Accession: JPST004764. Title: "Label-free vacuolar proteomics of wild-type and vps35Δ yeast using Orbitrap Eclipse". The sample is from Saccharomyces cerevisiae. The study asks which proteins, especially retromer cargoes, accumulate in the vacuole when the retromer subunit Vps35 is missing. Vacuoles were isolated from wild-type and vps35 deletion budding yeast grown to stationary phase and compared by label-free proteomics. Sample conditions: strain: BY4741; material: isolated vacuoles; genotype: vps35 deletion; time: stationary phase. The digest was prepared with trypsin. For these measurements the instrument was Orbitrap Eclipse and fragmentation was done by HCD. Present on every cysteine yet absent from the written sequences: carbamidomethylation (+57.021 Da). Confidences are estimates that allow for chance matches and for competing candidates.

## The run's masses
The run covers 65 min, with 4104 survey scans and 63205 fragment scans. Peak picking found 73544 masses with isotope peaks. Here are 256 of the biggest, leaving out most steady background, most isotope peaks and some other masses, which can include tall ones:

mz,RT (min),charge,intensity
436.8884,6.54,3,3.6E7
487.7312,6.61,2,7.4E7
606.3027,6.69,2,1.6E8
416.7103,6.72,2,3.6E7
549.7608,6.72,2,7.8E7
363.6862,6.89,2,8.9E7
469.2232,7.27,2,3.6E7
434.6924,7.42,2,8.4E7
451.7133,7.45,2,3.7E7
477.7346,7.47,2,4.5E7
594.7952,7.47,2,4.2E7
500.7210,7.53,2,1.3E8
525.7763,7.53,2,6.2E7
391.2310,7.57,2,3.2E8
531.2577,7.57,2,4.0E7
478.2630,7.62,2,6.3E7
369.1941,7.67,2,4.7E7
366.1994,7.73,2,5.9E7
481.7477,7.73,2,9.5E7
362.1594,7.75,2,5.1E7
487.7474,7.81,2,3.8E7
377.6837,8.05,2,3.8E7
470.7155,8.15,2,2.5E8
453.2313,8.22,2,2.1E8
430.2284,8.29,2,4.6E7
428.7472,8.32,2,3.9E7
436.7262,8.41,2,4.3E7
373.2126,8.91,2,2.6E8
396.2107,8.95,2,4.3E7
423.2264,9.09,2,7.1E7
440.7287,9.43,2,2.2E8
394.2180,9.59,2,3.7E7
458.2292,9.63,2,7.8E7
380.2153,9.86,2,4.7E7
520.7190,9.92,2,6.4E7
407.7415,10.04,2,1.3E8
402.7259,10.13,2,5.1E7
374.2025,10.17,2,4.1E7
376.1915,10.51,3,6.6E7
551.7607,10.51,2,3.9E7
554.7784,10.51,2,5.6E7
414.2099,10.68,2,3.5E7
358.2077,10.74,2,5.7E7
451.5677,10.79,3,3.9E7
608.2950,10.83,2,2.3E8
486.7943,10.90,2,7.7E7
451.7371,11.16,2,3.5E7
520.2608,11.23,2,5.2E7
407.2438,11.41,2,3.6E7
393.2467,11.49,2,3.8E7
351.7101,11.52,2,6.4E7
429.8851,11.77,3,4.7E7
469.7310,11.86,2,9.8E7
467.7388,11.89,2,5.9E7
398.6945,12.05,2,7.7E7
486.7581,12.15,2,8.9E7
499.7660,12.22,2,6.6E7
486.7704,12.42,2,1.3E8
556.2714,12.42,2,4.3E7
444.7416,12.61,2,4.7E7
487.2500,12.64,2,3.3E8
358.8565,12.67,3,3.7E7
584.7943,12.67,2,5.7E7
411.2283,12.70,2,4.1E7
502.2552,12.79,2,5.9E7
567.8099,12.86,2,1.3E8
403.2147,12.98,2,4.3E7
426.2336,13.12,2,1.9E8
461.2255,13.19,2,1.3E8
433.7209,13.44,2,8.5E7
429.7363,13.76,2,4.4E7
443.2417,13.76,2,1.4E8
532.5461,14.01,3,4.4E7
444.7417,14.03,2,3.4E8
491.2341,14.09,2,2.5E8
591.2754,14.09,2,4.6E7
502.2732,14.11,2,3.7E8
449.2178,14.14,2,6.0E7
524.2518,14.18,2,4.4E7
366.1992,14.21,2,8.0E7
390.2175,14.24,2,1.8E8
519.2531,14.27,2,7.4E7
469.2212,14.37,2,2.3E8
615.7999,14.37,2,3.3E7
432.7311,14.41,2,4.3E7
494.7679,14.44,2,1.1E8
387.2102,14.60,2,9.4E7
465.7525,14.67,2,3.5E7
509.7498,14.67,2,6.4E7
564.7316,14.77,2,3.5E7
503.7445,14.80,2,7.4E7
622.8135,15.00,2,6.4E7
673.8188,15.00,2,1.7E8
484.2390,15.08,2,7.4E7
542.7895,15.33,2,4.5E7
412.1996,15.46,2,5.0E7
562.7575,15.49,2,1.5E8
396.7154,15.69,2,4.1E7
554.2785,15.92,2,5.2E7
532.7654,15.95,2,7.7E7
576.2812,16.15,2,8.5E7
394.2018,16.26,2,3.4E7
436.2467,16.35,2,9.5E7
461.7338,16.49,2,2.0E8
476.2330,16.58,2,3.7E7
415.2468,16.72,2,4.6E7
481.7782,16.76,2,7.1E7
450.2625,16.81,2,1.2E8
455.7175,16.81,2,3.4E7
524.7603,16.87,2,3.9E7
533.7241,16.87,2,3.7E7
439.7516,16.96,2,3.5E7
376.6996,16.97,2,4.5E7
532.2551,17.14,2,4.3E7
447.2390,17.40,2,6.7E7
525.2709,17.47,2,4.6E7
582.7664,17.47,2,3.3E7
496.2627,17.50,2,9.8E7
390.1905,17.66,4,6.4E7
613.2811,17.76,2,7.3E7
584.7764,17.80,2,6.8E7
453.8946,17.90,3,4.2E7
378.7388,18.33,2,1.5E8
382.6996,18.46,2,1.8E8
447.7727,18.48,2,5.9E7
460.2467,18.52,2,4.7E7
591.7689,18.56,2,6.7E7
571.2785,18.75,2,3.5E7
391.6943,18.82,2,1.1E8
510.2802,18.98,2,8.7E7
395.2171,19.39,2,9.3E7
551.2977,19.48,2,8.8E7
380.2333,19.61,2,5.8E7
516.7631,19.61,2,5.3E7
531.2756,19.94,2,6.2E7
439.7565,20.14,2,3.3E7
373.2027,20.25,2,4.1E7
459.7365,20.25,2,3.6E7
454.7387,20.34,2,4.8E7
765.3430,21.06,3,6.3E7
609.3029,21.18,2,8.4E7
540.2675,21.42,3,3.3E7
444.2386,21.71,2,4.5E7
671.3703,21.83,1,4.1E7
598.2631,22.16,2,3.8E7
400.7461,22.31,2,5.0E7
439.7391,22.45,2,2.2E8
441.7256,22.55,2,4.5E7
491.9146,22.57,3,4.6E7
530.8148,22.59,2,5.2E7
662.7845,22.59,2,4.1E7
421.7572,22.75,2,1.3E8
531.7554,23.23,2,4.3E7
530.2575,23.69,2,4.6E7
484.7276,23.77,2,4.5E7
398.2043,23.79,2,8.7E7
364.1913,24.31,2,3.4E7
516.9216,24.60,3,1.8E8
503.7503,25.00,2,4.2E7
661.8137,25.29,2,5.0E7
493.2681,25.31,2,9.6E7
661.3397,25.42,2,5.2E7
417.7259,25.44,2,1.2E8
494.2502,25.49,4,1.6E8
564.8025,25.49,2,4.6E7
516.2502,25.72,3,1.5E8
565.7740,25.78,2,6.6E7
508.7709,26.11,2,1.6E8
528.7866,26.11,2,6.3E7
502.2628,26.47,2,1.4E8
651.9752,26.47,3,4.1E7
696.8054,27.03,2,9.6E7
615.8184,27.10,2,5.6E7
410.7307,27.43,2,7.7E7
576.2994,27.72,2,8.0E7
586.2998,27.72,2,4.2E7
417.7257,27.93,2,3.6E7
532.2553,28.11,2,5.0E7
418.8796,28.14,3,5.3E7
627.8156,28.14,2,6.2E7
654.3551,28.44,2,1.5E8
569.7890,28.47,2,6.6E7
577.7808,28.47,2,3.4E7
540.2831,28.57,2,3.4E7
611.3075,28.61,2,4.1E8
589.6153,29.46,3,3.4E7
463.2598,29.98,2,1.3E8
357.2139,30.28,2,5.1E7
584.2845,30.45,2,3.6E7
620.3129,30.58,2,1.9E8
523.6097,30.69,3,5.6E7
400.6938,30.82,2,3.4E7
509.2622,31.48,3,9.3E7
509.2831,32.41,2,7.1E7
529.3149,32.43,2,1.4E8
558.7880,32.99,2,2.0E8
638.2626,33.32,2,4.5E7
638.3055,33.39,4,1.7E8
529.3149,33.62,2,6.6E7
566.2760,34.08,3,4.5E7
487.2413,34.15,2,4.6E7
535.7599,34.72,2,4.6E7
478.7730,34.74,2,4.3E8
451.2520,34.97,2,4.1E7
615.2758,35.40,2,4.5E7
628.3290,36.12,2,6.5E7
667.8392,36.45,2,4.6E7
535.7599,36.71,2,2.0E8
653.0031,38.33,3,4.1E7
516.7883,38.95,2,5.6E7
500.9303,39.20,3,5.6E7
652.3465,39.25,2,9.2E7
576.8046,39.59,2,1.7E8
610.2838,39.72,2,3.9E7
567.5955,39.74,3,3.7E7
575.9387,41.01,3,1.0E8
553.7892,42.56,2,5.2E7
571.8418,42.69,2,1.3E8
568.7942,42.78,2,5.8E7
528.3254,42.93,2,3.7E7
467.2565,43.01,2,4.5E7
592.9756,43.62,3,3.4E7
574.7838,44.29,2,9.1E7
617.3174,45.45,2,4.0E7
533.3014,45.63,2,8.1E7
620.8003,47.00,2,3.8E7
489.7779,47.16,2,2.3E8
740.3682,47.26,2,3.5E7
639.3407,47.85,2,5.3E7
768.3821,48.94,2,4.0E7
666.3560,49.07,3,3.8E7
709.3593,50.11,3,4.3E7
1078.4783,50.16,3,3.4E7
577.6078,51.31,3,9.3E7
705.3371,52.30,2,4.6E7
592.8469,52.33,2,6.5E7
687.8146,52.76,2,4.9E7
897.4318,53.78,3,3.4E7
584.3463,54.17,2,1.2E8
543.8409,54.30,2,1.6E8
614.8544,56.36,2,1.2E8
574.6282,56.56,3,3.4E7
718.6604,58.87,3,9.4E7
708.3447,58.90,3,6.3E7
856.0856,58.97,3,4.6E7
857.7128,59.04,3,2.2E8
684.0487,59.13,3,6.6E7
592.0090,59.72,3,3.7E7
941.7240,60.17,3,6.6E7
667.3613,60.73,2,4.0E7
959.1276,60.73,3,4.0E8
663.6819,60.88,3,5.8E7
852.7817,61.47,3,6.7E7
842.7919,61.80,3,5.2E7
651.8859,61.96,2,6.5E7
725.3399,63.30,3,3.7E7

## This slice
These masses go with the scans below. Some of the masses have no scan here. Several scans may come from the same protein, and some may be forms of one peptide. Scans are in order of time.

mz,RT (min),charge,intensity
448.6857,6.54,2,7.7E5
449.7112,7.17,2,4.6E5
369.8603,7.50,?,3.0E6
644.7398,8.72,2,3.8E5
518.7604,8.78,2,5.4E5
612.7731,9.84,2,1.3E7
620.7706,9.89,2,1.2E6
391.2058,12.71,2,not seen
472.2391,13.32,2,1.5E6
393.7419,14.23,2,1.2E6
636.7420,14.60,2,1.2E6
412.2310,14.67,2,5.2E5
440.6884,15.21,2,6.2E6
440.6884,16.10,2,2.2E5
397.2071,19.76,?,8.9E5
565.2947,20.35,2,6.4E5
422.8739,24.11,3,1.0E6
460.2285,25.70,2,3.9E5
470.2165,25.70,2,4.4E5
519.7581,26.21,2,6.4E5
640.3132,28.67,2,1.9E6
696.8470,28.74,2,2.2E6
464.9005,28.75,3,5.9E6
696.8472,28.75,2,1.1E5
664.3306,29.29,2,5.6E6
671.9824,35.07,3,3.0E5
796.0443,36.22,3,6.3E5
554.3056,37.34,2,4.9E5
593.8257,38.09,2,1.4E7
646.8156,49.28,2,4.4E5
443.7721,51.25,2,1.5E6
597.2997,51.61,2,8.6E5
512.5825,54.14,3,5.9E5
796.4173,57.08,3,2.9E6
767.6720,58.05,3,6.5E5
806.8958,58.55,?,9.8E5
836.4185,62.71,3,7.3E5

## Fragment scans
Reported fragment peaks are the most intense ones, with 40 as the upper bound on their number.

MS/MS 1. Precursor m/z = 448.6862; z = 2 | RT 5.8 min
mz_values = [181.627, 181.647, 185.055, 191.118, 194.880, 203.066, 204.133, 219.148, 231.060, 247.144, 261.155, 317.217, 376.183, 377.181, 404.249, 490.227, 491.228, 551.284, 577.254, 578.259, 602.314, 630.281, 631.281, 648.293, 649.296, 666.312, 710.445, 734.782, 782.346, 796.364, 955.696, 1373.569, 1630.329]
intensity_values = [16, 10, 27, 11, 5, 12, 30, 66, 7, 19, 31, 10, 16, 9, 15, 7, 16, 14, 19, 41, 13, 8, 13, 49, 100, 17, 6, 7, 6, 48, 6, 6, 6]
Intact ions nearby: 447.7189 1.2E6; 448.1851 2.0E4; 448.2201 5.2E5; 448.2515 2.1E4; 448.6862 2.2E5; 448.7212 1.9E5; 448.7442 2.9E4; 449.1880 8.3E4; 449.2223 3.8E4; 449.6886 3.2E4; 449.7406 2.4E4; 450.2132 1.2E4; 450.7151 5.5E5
Peptide call: DDDM[Oxidation]SLGK (prob. 0.99)
Fragment annotation: 204.133 y2, 317.217 y3, 404.249 y4, 551.284 y5, 666.312 y6, 231.060 b2, 602.314 y6-CH4SO, 203.066 a2
Apparently also in the isolation window: VFASNDGGK [z=2] - 247.144 b2, 261.155 y3, 376.183 y4, 490.227 y5, 577.254 y6, 648.293 y7

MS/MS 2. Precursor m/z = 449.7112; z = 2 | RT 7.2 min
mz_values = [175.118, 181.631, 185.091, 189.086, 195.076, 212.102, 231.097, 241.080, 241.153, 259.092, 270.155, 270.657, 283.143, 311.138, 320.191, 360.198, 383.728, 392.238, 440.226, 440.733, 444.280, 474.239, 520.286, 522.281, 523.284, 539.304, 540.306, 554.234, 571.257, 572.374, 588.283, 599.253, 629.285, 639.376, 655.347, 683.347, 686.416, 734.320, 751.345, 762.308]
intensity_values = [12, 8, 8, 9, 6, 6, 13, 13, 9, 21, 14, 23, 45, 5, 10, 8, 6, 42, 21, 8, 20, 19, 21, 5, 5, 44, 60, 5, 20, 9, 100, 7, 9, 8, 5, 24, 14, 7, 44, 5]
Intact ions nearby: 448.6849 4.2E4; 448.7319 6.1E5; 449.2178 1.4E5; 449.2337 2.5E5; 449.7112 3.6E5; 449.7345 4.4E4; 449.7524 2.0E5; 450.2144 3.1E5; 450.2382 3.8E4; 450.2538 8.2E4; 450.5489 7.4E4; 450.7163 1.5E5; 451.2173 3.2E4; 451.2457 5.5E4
Peptide call: FYNNGQR (prob. 0.99)
Fragment annotation: 175.118 y1, 360.198 y3, 474.239 y4, 588.283 y5, 751.345 y6, 311.138 b2, 571.257 y5-NH3, 734.320 y6-NH3, 283.143 a2

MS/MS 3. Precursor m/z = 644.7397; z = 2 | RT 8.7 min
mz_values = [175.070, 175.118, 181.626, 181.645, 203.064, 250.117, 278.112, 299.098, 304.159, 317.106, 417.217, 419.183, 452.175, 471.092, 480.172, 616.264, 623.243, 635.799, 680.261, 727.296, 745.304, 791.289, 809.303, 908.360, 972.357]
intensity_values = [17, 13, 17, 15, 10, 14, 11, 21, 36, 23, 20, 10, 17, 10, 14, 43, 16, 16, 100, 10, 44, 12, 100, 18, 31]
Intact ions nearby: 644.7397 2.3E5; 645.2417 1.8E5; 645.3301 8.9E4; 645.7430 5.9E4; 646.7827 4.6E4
Peptide call: DSNYEGGM[Oxidation]DER (prob. 0.99)
Fragment annotation: 175.118 y1, 304.159 y2, 419.183 y3, 623.243 y5, 680.261 y6, 809.303 y7, 972.357 y8, 203.064 b2, 317.106 b3, 480.172 b4, 616.264 y6-CH4SO, 745.304 y7-CH4SO, 791.289 y7-H2O, 299.098 b3-H2O, 175.070 a2, 452.175 a4, 250.117 internal-NY-CO, 278.112 internal-NY

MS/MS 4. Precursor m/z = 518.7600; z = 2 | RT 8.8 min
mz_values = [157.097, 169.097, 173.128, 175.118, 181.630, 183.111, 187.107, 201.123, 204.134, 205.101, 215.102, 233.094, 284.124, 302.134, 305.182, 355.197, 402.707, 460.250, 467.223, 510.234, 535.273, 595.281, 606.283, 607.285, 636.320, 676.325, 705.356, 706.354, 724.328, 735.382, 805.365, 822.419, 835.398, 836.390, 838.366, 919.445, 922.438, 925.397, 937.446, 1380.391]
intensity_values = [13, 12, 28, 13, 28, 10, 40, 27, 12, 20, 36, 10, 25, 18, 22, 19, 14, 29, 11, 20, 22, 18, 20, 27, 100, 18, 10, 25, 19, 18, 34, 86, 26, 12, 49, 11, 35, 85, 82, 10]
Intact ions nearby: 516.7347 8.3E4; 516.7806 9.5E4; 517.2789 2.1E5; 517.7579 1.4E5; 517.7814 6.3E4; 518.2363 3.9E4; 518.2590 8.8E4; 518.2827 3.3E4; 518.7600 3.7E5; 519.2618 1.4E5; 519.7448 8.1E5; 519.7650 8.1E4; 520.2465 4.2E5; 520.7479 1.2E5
Peptide call: VDSVTTETGK (prob. 0.99)
Fragment annotation: 204.134 y2, 305.182 y3, 535.273 y5, 636.320 y6, 735.382 y7, 822.419 y8, 937.446 y9, 215.102 b2, 302.134 b3, 402.707 y8-H2O++, 284.124 b3-H2O, 187.107 a2
Apparently also in the isolation window: ISNEQYER [z=2] - 175.118 y1, 201.123 b2, 467.223 y3, 595.281 y4, 724.328 y5, 838.366 y6, 925.397 y7

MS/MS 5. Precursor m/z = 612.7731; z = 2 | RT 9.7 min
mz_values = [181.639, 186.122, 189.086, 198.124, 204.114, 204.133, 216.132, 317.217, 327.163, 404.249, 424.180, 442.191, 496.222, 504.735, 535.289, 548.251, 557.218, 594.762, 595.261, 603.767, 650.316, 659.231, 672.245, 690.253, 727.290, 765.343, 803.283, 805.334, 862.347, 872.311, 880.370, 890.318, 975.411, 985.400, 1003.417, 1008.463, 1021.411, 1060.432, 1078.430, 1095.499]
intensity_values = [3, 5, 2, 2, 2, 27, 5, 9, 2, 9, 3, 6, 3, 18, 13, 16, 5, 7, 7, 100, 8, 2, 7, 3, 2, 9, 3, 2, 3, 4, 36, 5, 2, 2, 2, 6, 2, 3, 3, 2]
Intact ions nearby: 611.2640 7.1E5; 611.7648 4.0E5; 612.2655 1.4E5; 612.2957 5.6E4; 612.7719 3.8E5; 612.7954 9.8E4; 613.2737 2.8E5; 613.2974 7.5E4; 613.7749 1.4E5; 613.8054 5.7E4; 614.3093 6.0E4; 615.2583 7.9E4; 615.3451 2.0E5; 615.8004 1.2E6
Compared with scan 1, the neutral mass is about 328.17 Da heavier. Recurring here: scan 1's y2, y3 and y4.
Peptide call: ESKDDDMSLGK (prob. 0.99)
Fragment annotation: 204.133 y2, 317.217 y3, 404.249 y4, 535.289 y5, 650.316 y6, 765.343 y7, 880.370 y8, 1008.463 y9, 504.735 y9++, 1095.499 y10, 548.251 y10++, 690.253 b6, 1021.411 b9, 1078.430 b10, 186.122 y2-H2O, 496.222 y9-NH3++, 327.163 b3-H2O, 442.191 b4-H2O, 557.218 b5-H2O, 672.245 b6-H2O, 803.283 b7-H2O, 890.318 b8-H2O, 1060.432 b10-H2O, 189.086 a2, 603.767 parent-H2O++, 198.124 internal-SK-H2O, 216.132 internal-SK

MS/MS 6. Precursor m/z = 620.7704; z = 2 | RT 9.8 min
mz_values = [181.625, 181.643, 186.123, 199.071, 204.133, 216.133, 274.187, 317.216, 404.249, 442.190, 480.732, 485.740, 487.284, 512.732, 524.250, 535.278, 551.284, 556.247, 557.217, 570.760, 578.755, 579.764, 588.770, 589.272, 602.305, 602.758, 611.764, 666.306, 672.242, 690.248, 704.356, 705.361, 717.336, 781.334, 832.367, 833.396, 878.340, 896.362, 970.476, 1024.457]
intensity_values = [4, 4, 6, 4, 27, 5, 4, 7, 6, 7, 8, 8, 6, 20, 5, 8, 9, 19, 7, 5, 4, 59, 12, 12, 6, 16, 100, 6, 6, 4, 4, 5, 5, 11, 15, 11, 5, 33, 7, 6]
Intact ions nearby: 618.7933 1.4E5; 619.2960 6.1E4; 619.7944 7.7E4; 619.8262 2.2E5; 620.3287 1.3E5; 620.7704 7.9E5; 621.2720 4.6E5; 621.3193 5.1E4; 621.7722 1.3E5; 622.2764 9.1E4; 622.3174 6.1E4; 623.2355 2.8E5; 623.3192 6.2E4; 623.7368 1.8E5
Compared with scan 5, the neutral mass is about 15.99 Da heavier. Recurring here: that scan's b6, y2, y3 and y4. Shifted by that mass: that scan's y5 to 551.284, y6 to 666.306, y7 to 781.334, y8 to 896.362, y9 to 1024.457.
Peptide call: ESKDDDM[Oxidation]SLGK (prob. 0.99)
Fragment annotation: 204.133 y2, 317.216 y3, 404.249 y4, 551.284 y5, 666.306 y6, 781.334 y7, 896.362 y8, 1024.457 y9, 512.732 y9++, 556.247 y10++, 690.248 b6, 186.123 y2-H2O, 487.284 y5-CH4SO, 717.336 y7-CH4SO, 832.367 y8-CH4SO, 878.340 y8-H2O, 480.732 y9-CH4SO++, 524.250 y10-CH4SO++, 199.071 b2-H2O, 442.190 b4-H2O, 557.217 b5-H2O, 672.242 b6-H2O, 588.770 parent-CH4SO++, 611.764 parent-H2O++, 216.133 internal-SK, 589.272 parent-CH4SO++ 13C

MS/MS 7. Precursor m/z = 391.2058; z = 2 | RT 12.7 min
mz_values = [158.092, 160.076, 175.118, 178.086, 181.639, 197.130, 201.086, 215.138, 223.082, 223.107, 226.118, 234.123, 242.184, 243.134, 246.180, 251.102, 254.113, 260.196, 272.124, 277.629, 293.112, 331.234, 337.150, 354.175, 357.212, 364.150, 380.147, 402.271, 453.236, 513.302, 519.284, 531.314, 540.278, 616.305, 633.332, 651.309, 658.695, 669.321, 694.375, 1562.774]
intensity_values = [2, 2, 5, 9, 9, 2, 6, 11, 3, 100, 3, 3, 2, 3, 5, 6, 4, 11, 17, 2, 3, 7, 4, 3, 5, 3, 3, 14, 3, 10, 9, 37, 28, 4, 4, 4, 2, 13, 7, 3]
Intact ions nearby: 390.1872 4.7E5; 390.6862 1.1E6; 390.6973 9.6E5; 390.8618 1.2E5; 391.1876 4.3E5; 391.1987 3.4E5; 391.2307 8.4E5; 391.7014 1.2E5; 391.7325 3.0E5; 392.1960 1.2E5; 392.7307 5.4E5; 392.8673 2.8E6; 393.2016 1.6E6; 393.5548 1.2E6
Peptide call: SYEAALK (prob. 0.99)
Fragment annotation: 260.196 y2, 331.234 y3, 402.271 y4, 531.314 y5, 694.375 y6, 251.102 b2, 380.147 b3, 242.184 y2-H2O, 513.302 y5-H2O, 223.107 a2, 201.086 internal-EA, 254.113 internal-EAA-H2O, 272.124 internal-EAA, 293.112 internal-YE, 364.150 internal-YEA

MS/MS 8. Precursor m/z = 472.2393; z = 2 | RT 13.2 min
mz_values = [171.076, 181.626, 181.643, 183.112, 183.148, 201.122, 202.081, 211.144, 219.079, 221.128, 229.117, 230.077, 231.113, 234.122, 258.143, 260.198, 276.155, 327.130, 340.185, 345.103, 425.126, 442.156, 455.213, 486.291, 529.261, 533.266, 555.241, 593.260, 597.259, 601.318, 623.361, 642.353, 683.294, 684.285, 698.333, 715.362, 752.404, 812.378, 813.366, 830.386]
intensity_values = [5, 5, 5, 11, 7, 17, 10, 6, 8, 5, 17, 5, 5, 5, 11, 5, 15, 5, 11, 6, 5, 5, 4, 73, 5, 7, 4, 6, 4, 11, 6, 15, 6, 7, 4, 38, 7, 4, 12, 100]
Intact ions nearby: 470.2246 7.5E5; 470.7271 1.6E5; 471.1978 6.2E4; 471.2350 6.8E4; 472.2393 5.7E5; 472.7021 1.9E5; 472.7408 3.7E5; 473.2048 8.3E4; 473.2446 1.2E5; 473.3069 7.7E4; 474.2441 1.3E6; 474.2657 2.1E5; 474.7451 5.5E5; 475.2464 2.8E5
Peptide call: IDNDPIEK (prob. 0.99)
Fragment annotation: 276.155 y2, 486.291 y4, 601.318 y5, 715.362 y6, 830.386 y7, 229.117 b2, 555.241 b5, 258.143 y2-H2O, 698.333 y6-NH3, 812.378 y7-H2O, 813.366 y7-NH3, 201.122 a2, 183.148 internal-PI-CO, 202.081 internal-DN-CO, 211.144 internal-PI, 230.077 internal-DN, 327.130 internal-NDP, 340.185 internal-PIE, 345.103 internal-DND, 442.156 internal-DNDP, 455.213 internal-DPIE

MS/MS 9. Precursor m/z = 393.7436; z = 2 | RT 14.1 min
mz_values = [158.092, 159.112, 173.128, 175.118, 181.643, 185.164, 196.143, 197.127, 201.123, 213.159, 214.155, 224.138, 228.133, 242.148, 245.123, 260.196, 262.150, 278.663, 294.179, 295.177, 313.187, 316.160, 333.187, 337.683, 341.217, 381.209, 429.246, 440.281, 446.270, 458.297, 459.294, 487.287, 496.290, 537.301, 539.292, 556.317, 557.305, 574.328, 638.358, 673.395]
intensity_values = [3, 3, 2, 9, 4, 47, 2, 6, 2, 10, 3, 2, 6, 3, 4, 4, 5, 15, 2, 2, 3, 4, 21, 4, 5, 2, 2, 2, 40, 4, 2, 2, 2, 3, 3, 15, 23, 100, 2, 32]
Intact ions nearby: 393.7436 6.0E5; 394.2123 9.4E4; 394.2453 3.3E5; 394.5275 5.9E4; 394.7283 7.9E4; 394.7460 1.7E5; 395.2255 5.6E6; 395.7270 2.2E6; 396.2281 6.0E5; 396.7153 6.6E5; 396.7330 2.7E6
Peptide call: IVQLASR (prob. 0.99)
Fragment annotation: 175.118 y1, 262.150 y2, 333.187 y3, 446.270 y4, 574.328 y5, 673.395 y6, 213.159 b2, 341.217 b3, 158.092 y1-NH3, 245.123 y2-NH3, 316.160 y3-NH3, 429.246 y4-NH3, 556.317 y5-H2O, 557.305 y5-NH3, 278.663 y5-H2O++, 185.164 a2, 214.155 internal-QL-CO, 228.133 internal-VQ, 242.148 internal-QL, 313.187 internal-QLA

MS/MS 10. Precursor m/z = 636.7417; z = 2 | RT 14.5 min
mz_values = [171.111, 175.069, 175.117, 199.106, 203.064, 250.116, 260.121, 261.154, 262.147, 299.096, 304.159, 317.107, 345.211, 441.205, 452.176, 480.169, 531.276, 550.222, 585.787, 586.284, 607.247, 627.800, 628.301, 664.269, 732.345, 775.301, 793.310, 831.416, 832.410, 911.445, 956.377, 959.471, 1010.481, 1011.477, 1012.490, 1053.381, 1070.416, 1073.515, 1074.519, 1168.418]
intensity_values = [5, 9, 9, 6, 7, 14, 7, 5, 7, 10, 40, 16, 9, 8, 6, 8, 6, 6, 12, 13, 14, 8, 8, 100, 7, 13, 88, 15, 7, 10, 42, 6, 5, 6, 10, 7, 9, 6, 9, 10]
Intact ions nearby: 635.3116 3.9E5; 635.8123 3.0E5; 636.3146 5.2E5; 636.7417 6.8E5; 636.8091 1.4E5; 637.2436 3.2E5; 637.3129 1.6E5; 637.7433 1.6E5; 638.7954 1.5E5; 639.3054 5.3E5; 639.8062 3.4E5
Against scan 3, this peptide measures about 16.00 Da lighter. Shared peaks include scan 3's b2, b3, b4, y1 and y2. Moved by the same mass: scan 3's y5 to 607.247, y6 to 664.269, y7 to 793.310, y8 to 956.377.
Peptide call: DSNYEGGMDER (prob. 0.99)
Fragment annotation: 175.117 y1, 304.159 y2, 550.222 y4, 607.247 y5, 664.269 y6, 793.310 y7, 956.377 y8, 1070.416 y9, 203.064 b2, 317.107 b3, 480.169 b4, 775.301 y7-H2O, 1053.381 y9-NH3, 299.096 b3-H2O, 175.069 a2, 452.176 a4

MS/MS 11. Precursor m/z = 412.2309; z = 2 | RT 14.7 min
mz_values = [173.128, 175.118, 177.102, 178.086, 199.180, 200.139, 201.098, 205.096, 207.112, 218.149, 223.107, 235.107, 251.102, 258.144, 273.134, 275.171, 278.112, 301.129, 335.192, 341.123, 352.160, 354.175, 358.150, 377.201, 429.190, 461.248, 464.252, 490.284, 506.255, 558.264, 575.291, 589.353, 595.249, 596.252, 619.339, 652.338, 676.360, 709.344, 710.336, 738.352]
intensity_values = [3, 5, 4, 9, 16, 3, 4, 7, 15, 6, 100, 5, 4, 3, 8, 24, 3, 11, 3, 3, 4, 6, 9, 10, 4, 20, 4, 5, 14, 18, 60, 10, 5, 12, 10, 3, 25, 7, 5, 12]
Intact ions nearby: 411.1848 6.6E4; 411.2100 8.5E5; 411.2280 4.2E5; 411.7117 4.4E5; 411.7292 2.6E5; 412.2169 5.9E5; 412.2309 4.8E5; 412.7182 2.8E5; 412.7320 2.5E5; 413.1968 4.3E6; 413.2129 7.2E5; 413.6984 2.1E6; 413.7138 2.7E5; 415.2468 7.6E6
Peptide call: AYVITEK (prob. 0.90)
Fragment annotation: 377.201 y3, 490.284 y4, 589.353 y5, 235.107 b2, 258.144 y2-H2O, 207.112 a2
Apparently also in the isolation window: FGLGNSTK [z=2] - 205.096 b2, 335.192 y3, 506.255 y5, 619.339 y6, 676.360 y7

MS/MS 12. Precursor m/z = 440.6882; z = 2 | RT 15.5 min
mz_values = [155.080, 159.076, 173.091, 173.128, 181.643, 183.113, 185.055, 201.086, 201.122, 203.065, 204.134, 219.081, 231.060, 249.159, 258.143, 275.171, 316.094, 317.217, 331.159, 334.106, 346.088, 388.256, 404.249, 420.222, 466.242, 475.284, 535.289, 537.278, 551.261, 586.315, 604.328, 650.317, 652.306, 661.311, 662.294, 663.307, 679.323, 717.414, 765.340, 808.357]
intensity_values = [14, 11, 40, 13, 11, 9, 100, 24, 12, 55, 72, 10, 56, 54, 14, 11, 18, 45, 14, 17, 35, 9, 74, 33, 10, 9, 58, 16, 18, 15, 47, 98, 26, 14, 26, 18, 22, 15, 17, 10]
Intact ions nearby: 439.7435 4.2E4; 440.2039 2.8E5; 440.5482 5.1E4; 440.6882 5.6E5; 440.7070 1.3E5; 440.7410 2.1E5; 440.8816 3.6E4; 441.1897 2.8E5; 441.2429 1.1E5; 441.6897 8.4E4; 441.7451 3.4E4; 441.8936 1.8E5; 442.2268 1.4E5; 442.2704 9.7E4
Relative to scan 1, this peptide measures about 16.00 Da lighter. The peaks in common include that scan's b2, y2, y3 and y4. Moved by the same mass: scan 1's y5 to 535.289, y6 to 650.317.
Peptide call: DDDMSLGK (prob. 0.99)
Fragment annotation: 204.134 y2, 317.217 y3, 404.249 y4, 535.289 y5, 650.317 y6, 765.340 y7, 231.060 b2, 346.088 b3, 203.065 a2, 173.128 internal-SL-CO, 183.113 internal-SL-H2O, 201.122 internal-SL, 219.081 internal-MS, 258.143 internal-SLG, 316.094 internal-DMS-H2O, 334.106 internal-DMS

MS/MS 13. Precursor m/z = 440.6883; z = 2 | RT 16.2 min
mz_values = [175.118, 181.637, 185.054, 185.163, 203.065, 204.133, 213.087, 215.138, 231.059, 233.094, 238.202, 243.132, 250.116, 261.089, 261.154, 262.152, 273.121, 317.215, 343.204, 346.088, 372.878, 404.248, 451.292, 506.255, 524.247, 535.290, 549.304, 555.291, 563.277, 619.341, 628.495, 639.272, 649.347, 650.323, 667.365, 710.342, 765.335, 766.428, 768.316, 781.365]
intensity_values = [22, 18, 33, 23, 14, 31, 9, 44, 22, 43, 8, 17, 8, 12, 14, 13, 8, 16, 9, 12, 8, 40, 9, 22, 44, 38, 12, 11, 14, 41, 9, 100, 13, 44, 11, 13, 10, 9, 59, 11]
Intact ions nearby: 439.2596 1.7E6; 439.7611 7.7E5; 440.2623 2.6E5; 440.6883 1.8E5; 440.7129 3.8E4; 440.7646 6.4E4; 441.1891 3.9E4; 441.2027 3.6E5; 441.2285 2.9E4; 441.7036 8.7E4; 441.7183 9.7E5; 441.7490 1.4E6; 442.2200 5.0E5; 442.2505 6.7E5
The same precursor as scan 12. Recurring here: scan 12's b2, b3, y2, y3, y4, y5, y6 and y7.
Peptide call: DDDMSLGK (prob. 0.99)
Fragment annotation: 204.133 y2, 317.215 y3, 404.248 y4, 535.290 y5, 650.323 y6, 765.335 y7, 231.059 b2, 346.088 b3, 203.065 a2

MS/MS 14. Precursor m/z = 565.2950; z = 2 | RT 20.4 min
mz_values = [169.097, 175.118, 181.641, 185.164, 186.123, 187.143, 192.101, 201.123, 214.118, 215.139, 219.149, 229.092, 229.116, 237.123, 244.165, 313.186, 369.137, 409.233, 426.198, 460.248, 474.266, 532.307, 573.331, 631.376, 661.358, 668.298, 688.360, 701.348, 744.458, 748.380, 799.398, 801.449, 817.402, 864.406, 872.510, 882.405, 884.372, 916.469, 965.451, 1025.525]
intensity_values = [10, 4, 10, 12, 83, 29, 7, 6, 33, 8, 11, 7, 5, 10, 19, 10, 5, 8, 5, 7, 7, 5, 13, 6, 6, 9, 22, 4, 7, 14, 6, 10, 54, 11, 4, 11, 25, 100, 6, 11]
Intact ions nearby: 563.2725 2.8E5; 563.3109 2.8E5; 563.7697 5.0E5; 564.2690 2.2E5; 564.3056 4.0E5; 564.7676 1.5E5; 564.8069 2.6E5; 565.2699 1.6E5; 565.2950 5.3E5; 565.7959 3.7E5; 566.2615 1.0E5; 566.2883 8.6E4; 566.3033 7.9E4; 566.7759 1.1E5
Peptide call: NVVEDINQAK (prob. 0.99)
Fragment annotation: 460.248 y4, 573.331 y5, 688.360 y6, 817.402 y7, 916.469 y8, 214.118 b2, 313.186 b3, 201.123 y2-NH3, 799.398 y7-H2O, 186.123 a2, 229.116 internal-VE

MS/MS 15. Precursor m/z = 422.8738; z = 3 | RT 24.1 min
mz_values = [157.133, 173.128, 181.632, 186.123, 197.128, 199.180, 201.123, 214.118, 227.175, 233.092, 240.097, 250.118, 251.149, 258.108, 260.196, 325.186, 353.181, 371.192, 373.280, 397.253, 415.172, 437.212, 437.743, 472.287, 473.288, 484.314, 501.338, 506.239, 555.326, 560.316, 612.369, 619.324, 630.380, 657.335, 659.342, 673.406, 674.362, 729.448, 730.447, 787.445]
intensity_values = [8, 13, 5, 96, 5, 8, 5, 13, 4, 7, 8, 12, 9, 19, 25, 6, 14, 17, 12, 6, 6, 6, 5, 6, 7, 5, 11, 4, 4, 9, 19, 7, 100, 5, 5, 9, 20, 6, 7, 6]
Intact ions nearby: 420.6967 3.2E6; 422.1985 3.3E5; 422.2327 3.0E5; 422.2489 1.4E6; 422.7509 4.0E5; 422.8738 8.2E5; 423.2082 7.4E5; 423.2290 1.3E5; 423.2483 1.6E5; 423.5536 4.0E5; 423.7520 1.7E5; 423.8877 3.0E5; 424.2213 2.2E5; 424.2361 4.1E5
Peptide call: NYDSLNYHLK (prob. 0.99)
Fragment annotation: 260.196 y2, 397.253 y3, 560.316 y4, 674.362 y5, 787.445 y6, 437.743 y7++, 657.335 y5-NH3, 250.118 a2

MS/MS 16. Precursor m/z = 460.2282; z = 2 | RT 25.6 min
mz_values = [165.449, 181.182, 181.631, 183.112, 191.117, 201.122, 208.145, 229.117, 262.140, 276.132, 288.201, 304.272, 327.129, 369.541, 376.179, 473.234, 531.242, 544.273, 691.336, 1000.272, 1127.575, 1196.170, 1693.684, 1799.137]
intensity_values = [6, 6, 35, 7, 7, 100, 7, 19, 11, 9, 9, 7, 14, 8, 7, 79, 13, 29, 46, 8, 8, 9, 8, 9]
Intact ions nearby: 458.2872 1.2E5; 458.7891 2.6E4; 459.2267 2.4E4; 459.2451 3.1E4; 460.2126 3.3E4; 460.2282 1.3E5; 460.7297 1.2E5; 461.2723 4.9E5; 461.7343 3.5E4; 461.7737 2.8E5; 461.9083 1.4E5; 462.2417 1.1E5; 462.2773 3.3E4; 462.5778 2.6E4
Peptide call: DLFAPNDK (prob. 0.99)
Fragment annotation: 262.140 y2, 376.179 y3, 473.234 y4, 691.336 y6, 229.117 b2, 544.273 b5, 201.122 a2, 327.129 internal-PND

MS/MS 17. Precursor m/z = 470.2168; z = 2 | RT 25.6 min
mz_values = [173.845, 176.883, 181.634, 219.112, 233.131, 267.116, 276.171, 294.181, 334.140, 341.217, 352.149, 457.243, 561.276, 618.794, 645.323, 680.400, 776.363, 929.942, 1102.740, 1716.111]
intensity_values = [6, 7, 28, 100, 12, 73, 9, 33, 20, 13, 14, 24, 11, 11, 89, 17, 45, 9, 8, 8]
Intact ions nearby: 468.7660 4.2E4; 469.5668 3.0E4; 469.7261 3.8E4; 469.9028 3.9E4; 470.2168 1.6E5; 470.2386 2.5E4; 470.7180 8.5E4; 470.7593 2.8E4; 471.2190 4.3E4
Peptide call: YMSTYFK (prob. 0.99)
Fragment annotation: 294.181 y2, 457.243 y3, 645.323 y5, 776.363 y6, 276.171 y2-H2O, 267.116 a2, 334.140 internal-STY-H2O, 352.149 internal-STY

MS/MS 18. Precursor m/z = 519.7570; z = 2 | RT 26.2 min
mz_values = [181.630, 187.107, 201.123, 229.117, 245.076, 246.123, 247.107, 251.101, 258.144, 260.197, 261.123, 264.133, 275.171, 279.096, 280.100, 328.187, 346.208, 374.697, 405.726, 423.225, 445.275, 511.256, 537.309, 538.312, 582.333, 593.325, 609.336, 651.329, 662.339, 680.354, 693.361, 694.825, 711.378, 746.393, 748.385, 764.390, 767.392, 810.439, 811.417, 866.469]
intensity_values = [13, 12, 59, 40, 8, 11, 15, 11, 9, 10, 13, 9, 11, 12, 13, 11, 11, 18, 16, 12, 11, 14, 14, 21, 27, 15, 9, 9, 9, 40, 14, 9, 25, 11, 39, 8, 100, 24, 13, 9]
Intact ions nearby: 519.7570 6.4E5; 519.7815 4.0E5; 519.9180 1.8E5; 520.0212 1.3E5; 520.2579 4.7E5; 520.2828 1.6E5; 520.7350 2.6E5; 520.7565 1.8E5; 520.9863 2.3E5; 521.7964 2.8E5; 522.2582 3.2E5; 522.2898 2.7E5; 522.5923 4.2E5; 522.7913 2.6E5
Peptide call: GDVSSGLFEK (prob. 0.99)
Fragment annotation: 423.225 y3, 593.325 y5, 680.354 y6, 767.392 y7, 866.469 y8, 258.144 y2-H2O, 662.339 y6-H2O, 511.256 parent-NH3++

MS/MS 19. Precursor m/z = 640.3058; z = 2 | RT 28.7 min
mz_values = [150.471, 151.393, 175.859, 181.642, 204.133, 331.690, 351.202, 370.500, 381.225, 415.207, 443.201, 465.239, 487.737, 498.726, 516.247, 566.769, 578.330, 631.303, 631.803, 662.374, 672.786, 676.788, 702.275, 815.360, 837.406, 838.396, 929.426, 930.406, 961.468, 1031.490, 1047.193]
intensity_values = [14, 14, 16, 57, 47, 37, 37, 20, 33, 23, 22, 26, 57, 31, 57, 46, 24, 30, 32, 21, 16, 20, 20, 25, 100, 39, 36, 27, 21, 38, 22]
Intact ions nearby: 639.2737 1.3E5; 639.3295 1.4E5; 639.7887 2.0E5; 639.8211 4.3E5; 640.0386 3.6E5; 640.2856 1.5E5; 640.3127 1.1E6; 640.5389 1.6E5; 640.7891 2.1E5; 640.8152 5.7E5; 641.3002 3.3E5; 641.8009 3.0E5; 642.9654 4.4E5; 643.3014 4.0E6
Peptide call: FTGHGSDINFGK (prob. 0.99)
Fragment annotation: 204.133 y2, 351.202 y3, 465.239 y4, 578.330 y5, 837.406 y8, 487.737 y9++, 1031.490 y10, 516.247 y10++, 566.769 y11++, 443.201 b4, 702.275 b7, 815.360 b8, 415.207 a4, 631.303 parent-H2O++, 631.803 parent-NH3++

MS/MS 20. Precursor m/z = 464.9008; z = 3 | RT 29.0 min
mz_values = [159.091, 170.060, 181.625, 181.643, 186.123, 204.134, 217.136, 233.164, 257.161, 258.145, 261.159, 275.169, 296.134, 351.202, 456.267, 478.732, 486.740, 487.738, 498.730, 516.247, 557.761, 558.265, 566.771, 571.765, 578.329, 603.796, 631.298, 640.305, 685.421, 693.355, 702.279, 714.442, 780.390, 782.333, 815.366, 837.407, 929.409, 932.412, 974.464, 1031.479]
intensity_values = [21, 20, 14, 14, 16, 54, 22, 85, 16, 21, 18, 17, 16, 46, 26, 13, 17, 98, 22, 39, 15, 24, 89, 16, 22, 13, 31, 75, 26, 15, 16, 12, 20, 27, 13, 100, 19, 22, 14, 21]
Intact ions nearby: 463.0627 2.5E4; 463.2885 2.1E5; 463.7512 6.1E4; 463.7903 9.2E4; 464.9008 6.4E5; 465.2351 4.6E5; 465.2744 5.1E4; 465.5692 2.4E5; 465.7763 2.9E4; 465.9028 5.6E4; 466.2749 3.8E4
Compared with scan 19, the neutral mass is about 113.08 Da heavier. Shared peaks include that scan's y2, y3, y5, y8, y9++, y10, y10++ and y11++. Moved by the same mass: scan 19's b7 to 815.366 (b8 here).
Peptide call: LFTGHGSDINFGK (prob. 0.98)
Fragment annotation: 204.134 y2, 351.202 y3, 578.329 y5, 693.355 y6, 780.390 y7, 837.407 y8, 974.464 y9, 487.738 y9++, 1031.479 y10, 516.247 y10++, 566.771 y11++, 640.305 y12++, 261.159 b2, 815.366 b8, 186.123 y2-H2O, 478.732 y9-H2O++, 557.761 y11-H2O++, 631.298 y12-H2O++, 233.164 a2, 296.134 internal-TGH

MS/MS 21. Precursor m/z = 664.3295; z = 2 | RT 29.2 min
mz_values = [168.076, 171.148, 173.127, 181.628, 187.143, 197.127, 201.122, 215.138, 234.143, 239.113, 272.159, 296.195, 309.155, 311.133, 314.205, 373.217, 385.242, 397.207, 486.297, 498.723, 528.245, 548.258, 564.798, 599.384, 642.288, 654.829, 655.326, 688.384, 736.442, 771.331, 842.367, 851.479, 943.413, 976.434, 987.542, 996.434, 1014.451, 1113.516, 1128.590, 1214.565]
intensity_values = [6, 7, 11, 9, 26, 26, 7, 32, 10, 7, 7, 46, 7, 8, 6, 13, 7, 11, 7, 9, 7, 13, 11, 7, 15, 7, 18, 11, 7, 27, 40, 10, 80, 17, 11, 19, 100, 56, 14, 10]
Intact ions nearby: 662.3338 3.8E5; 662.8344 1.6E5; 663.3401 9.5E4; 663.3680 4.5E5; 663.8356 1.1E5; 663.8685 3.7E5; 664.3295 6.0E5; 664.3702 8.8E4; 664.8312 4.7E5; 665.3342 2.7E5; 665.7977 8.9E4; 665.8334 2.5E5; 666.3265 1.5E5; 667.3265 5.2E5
Peptide call: LTVATAENMYSK (prob. 0.99)
Fragment annotation: 234.143 y2, 397.207 y3, 528.245 y4, 642.288 y5, 771.331 y6, 842.367 y7, 943.413 y8, 1014.451 y9, 1113.516 y10, 1214.565 y11, 215.138 b2, 314.205 b3, 385.242 b4, 996.434 y9-H2O, 498.723 y9-H2O++, 548.258 y10-H2O++, 197.127 b2-H2O, 296.195 b3-H2O, 187.143 a2, 655.326 parent-H2O++, 173.127 internal-TV-CO, 201.122 internal-TV, 272.159 internal-TVA

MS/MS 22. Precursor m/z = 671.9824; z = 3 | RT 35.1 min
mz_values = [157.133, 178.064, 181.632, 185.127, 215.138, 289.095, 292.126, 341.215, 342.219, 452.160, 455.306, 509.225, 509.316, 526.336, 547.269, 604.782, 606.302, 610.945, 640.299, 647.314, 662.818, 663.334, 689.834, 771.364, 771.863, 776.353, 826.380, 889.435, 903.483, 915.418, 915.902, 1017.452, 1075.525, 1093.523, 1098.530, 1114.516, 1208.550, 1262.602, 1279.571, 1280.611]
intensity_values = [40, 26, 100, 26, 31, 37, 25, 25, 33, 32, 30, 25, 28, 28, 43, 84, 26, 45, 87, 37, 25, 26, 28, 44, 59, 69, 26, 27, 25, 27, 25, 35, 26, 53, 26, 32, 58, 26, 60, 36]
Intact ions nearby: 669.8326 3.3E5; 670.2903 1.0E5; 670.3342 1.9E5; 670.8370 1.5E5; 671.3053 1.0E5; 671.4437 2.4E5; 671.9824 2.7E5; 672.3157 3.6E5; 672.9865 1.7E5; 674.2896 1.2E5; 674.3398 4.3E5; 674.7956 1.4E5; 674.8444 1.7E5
Peptide call: LACQYVAN[Deamidated]GFLENDDRK (prob. 0.99)
Fragment annotation: 647.314 y5, 776.353 y6, 889.435 y7, 1093.523 y9, 547.269 y9++, 1208.550 y10, 604.782 y10++, 1279.571 y11, 640.299 y11++, 689.834 y12++, 771.364 y13++, 915.418 y15++, 185.127 b2, 1075.525 y9-H2O, 826.380 y14-H2O++, 157.133 a2, 289.095 internal-CQ, 292.126 internal-QY, 452.160 internal-CQY, 771.863 y13++ 13C

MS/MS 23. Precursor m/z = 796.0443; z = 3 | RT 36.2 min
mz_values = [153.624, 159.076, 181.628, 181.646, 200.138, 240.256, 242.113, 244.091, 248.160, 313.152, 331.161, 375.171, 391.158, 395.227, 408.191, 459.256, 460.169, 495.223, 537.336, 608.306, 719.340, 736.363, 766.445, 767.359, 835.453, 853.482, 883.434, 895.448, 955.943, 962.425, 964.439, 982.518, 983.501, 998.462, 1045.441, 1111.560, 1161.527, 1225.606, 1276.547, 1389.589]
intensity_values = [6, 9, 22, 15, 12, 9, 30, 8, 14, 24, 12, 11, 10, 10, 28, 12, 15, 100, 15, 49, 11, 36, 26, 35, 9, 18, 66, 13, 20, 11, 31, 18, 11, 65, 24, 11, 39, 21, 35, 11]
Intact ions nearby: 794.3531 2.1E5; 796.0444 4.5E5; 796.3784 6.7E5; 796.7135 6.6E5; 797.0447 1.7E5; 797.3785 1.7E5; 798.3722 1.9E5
Peptide call: ASTAKPPISEQDYDFQISCTK (prob. 0.99)
Fragment annotation: 248.160 y2, 408.191 y3, 495.223 y4, 608.306 y5, 736.363 y6, 883.434 y7, 998.462 y8, 1161.527 y9, 1276.547 y10, 964.439 y16++, 159.076 b2, 331.161 b4, 459.256 b5, 766.445 b8, 853.482 b9, 982.518 b10, 1225.606 b12, 719.340 y6-NH3, 242.113 b3-H2O, 313.152 b4-H2O, 200.138 internal-AK, 244.091 internal-QD, 391.158 internal-DFQ, 395.227 internal-PPIS, 460.169 internal-SEQD

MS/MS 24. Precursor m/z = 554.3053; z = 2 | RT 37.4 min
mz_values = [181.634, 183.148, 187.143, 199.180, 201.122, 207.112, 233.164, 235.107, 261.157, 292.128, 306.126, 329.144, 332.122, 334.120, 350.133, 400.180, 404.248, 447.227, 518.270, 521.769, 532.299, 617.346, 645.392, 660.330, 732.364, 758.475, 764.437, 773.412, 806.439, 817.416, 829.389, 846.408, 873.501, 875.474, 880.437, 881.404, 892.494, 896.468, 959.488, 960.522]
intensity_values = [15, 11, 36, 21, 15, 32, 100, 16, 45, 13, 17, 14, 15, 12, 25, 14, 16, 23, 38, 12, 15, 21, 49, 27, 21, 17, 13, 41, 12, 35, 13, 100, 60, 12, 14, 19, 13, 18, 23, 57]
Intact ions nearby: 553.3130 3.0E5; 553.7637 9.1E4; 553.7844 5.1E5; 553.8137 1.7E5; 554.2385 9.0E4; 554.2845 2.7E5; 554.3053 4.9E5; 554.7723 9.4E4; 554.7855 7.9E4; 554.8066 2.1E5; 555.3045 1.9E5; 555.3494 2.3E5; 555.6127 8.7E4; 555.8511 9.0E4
Peptide call: FSDIIQGISK (prob. 0.99)
Fragment annotation: 404.248 y4, 645.392 y6, 758.475 y7, 873.501 y8, 235.107 b2, 350.133 b3, 332.122 b3-H2O, 207.112 a2
Apparently also in the isolation window: FLNDVAWNK [z=2] - 261.157 b2, 518.270 y4, 660.330 b6, 732.364 y6, 846.408 b7, 959.488 y8

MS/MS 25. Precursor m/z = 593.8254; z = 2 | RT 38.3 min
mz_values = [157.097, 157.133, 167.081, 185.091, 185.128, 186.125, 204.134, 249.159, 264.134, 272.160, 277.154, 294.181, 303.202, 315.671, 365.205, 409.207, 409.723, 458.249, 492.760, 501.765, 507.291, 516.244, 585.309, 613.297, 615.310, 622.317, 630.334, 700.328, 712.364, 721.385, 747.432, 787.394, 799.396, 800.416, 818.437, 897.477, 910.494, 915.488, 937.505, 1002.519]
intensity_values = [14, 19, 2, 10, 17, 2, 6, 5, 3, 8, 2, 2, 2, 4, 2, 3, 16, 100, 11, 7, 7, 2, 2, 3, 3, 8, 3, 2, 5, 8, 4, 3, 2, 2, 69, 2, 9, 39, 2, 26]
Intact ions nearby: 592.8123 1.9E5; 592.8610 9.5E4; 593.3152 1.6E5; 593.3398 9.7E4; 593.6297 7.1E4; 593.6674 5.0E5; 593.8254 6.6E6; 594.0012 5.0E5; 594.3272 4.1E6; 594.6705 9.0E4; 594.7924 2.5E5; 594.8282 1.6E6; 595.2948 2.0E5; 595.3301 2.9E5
Peptide call: LYYGSTITLR (prob. 0.60)
Fragment annotation: 747.432 y7, 910.494 y8, 277.154 b2, 249.159 a2, 585.309 parent-NH3++

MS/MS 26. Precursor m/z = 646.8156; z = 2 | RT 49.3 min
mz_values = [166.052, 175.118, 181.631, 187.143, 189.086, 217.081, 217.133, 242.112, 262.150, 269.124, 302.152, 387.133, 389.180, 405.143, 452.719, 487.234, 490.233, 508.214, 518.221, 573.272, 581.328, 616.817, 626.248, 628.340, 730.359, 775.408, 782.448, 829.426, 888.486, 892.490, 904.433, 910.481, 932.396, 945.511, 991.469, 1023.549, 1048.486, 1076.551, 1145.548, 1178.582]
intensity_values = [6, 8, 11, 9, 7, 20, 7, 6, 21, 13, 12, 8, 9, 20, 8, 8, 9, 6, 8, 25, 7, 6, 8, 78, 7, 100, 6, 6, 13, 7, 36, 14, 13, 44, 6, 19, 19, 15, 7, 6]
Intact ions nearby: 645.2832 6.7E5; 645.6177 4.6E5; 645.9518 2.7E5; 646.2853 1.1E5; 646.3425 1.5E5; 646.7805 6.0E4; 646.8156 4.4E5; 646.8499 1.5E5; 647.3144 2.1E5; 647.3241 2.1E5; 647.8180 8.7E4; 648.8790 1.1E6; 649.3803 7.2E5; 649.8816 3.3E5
Peptide call: TDMGIFPELNR (prob. 0.99)
Fragment annotation: 175.118 y1, 628.340 y5, 775.408 y6, 888.486 y7, 945.511 y8, 1076.551 y9, 217.081 b2, 405.143 b4, 518.221 b5, 387.133 b4-H2O, 189.086 a2, 490.233 a5, 302.152 internal-MGI
Apparently also in the isolation window: FPGSPWIMDSR [z=2] - 262.150 y2, 389.180 b4, 508.214 y4, 904.433 y7, 1048.486 y9

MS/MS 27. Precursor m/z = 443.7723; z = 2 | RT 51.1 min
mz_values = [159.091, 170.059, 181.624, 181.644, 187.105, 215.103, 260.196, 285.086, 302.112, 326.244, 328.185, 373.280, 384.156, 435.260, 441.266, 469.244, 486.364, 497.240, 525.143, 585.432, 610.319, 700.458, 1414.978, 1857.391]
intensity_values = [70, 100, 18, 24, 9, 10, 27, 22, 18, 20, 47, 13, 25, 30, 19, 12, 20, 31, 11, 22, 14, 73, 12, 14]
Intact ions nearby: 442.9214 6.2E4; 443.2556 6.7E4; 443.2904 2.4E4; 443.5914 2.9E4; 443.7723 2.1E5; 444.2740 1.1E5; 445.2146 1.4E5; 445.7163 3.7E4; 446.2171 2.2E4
Peptide call: WDVLLIK (prob. 0.99)
Fragment annotation: 260.196 y2, 373.280 y3, 486.364 y4, 585.432 y5, 700.458 y6, 302.112 b2, 435.260 parent-NH3++, 187.105 internal-DV-CO, 215.103 internal-DV, 326.244 internal-VLL, 328.185 internal-DVL, 441.266 internal-DVLL, 159.091 immonium W

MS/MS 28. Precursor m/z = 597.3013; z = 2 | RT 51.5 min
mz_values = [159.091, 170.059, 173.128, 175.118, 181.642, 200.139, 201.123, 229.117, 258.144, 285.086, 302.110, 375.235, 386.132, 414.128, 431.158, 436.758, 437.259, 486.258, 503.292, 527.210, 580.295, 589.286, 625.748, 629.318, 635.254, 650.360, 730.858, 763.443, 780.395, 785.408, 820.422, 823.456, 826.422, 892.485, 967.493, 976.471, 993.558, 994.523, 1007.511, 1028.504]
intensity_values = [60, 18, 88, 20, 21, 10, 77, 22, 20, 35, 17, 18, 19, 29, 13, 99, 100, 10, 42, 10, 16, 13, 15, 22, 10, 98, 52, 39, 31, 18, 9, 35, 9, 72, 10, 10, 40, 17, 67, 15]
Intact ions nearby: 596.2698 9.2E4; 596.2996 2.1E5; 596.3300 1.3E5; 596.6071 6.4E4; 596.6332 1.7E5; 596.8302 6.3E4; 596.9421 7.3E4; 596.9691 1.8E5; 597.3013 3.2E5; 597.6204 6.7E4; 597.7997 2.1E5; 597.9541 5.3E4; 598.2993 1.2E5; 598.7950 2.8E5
Peptide call: WDELFQSLR (prob. 0.99)
Fragment annotation: 175.118 y1, 375.235 y3, 503.292 y4, 650.360 y5, 763.443 y6, 892.485 y7, 1007.511 y8, 302.110 b2, 431.158 b3, 159.091 immonium W

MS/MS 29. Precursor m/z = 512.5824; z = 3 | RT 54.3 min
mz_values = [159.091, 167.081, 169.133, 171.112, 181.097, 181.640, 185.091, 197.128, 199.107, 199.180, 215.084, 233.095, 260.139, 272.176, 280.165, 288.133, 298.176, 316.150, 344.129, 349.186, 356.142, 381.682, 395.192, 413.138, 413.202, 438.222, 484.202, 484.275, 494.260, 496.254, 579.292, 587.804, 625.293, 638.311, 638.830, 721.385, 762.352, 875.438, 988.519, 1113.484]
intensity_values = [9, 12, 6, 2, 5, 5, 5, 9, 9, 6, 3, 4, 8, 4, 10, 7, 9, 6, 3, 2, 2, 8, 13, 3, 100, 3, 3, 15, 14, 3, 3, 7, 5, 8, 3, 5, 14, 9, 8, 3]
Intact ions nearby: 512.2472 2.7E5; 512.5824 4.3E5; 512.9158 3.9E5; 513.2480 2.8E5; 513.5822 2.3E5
Peptide call: EMTWLIHEWYK (prob. 0.99)
Fragment annotation: 496.254 y3, 625.293 y4, 762.352 y5, 381.682 y5++, 875.438 y6, 438.222 y6++, 988.519 y7, 587.804 y8++, 579.292 y8-NH3++, 344.129 b3-H2O, 233.095 a2, 159.091 immonium W

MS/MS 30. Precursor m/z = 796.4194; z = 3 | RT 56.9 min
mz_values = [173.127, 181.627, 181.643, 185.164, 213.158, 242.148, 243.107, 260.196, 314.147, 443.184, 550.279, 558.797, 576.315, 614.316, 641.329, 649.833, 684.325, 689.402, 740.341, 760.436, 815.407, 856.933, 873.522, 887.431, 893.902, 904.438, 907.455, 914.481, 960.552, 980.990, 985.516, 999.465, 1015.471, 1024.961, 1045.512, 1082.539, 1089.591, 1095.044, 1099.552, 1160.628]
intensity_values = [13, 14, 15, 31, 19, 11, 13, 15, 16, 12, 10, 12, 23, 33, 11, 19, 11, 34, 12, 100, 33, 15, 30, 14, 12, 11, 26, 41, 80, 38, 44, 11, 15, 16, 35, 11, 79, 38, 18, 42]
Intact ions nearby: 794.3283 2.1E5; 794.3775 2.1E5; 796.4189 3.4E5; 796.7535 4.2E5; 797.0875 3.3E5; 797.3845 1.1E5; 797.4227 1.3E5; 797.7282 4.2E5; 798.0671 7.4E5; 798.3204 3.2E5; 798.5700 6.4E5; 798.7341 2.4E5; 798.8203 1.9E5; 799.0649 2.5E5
Peptide call: VIDKTEEVANQAESIAINAMIK (prob. 0.99)
Fragment annotation: 260.196 y2, 576.315 y5, 689.402 y6, 760.436 y7, 873.522 y8, 960.552 y9, 1089.591 y10, 1160.628 y11, 213.158 b2, 815.407 b7, 914.481 b8, 985.516 b9, 1099.552 b10, 550.279 b10++, 614.316 b11++, 649.833 b12++, 907.455 y17-NH3++, 1082.539 b10-NH3, 185.164 a2, 243.107 internal-NQ, 314.147 internal-ANQ, 443.184 internal-NQAE

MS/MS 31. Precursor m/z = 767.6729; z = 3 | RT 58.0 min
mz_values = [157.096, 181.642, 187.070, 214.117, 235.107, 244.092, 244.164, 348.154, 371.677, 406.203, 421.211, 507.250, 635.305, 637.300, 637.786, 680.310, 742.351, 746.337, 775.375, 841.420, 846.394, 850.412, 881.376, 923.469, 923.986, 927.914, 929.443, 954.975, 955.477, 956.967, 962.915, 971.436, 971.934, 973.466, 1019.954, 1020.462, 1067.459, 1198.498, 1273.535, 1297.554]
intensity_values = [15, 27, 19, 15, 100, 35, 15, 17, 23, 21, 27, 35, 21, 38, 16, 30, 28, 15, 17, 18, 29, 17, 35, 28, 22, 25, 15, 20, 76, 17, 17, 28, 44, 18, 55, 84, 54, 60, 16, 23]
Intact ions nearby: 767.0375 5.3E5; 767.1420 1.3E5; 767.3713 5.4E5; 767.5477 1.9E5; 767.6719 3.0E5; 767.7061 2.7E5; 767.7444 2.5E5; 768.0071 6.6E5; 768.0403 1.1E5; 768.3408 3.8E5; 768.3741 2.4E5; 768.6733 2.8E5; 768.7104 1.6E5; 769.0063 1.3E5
Peptide call: DFPSYLSGHVMWDMQTGSSR (prob. 0.99)
Fragment annotation: 406.203 y4, 507.250 y5, 635.305 y6, 881.376 y8, 1067.459 y9, 1198.498 y10, 1297.554 y11, 746.337 y13++, 846.394 y15++, 927.914 y16++, 971.436 y17++, 1019.954 y18++, 680.310 y18+++, 962.915 y17-NH3++, 235.107 a2, 348.154 internal-PSY, 971.934 y17++ 13C, 1020.462 y18++ 13C

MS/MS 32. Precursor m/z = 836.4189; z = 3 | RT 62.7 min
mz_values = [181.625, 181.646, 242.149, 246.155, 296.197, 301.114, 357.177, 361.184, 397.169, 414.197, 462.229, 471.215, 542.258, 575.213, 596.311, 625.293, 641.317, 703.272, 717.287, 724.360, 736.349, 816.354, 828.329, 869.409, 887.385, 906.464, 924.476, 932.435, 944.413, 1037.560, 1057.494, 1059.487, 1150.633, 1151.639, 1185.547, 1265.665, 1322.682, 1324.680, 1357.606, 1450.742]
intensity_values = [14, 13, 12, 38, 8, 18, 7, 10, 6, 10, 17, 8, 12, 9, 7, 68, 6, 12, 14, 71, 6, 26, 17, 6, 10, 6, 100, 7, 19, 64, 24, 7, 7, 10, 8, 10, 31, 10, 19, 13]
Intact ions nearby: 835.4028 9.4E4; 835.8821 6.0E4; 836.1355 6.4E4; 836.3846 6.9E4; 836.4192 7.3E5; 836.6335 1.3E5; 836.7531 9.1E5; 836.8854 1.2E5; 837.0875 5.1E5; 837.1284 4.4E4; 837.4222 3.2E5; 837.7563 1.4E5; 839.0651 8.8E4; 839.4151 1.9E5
Peptide call: IQDACEVAGIQGDILSLVYTDAR (prob. 0.99)
Fragment annotation: 246.155 y2, 361.184 y3, 462.229 y4, 625.293 y5, 724.360 y6, 924.476 y8, 1037.560 y9, 1150.633 y10, 1265.665 y11, 1322.682 y12, 1450.742 y13, 242.149 b2, 357.177 b3, 717.287 b6, 816.354 b7, 887.385 b8, 944.413 b9, 1057.494 b10, 1185.547 b11, 1357.606 b13, 906.464 y8-H2O, 301.114 internal-QGD, 414.197 internal-IQGD

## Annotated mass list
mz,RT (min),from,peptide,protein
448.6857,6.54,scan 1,DDDM[Oxidation]SLGK,VMA16
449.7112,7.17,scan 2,FYNNGQR,PMT7
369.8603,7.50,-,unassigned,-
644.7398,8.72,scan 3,DSNYEGGM[Oxidation]DER,PMT7
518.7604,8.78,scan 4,VDSVTTETGK,BRN1
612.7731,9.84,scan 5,ESKDDDMSLGK,VMA16
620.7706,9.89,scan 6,ESKDDDM[Oxidation]SLGK,VMA16
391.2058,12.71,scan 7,SYEAALK,NUP170
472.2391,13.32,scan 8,IDNDPIEK,NUP170
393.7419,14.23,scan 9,IVQLASR,NUP170
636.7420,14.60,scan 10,DSNYEGGMDER,PMT7
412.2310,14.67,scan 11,AYVITEK,NUP170
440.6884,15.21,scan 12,DDDMSLGK,VMA16
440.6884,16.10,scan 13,DDDMSLGK,VMA16
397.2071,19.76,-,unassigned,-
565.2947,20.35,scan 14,NVVEDINQAK,BRN1
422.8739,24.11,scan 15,NYDSLNYHLK,NUP170
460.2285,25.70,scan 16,DLFAPNDK,NUP170
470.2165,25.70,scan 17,YMSTYFK,PMT7
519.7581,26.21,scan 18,GDVSSGLFEK,BRN1
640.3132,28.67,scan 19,FTGHGSDINFGK,VMA16
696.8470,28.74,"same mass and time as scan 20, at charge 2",LFTGHGSDINFGK,VMA16
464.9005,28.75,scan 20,LFTGHGSDINFGK,VMA16
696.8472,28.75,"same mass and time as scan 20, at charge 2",LFTGHGSDINFGK,VMA16
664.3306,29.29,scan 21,LTVATAENMYSK,VMA16
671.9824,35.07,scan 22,LACQYVAN[Deamidated]GFLENDDRK,NUP170
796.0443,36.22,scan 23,ASTAKPPISEQDYDFQISCTK,PMT7
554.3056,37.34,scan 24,FSDIIQGISK,BRN1
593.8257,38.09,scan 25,LYYGSTITLR (uncertain),"PMT7, if the peptide is right"
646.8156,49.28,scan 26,TDMGIFPELNR,NUP170
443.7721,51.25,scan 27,WDVLLIK,PMT7
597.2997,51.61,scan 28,WDELFQSLR,NUP170
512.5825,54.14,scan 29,EMTWLIHEWYK,NUP170
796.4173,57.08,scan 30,VIDKTEEVANQAESIAINAMIK,NUP170
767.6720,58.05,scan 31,DFPSYLSGHVMWDMQTGSSR,PUB1
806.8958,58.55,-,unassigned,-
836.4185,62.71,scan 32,IQDACEVAGIQGDILSLVYTDAR,NUP170

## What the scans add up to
- Scans 1, 5, 6, 12, 13, 19, 20 and 21: 5 peptides of V-type proton ATPase subunit c'' (VMA16, P23968). These scans cover residues 4-14, 37-49 and 125-136 of its 213 residues.
- Scans 2, 3, 10, 17, 23 and 27: 5 peptides of Probable dolichyl-phosphate-mannose--protein mannosyltransferase 7 (PMT7, Q06644). These scans cover residues 273-279, 381-419 and 444-450 of its 662 residues. Scan 25 may belong here too.
- Scans 4, 14, 18 and 24: 4 peptides of Condensin complex subunit 2 (BRN1, P38170). These scans cover residues 90-99, 307-316, 531-540 and 692-701 of its 754 residues.
- Scans 7, 8, 9, 11, 15, 16, 22, 26, 28, 29, 30 and 32: 12 peptides of Nucleoporin NUP170 (NUP170, P38181). These scans cover residues 171-181, 379-385, 877-898, 951-958, 1020-1029, 1079-1095, 1145-1151, 1255-1284, 1340-1348, 1447-1457 and 1479-1486 of its 1502 residues.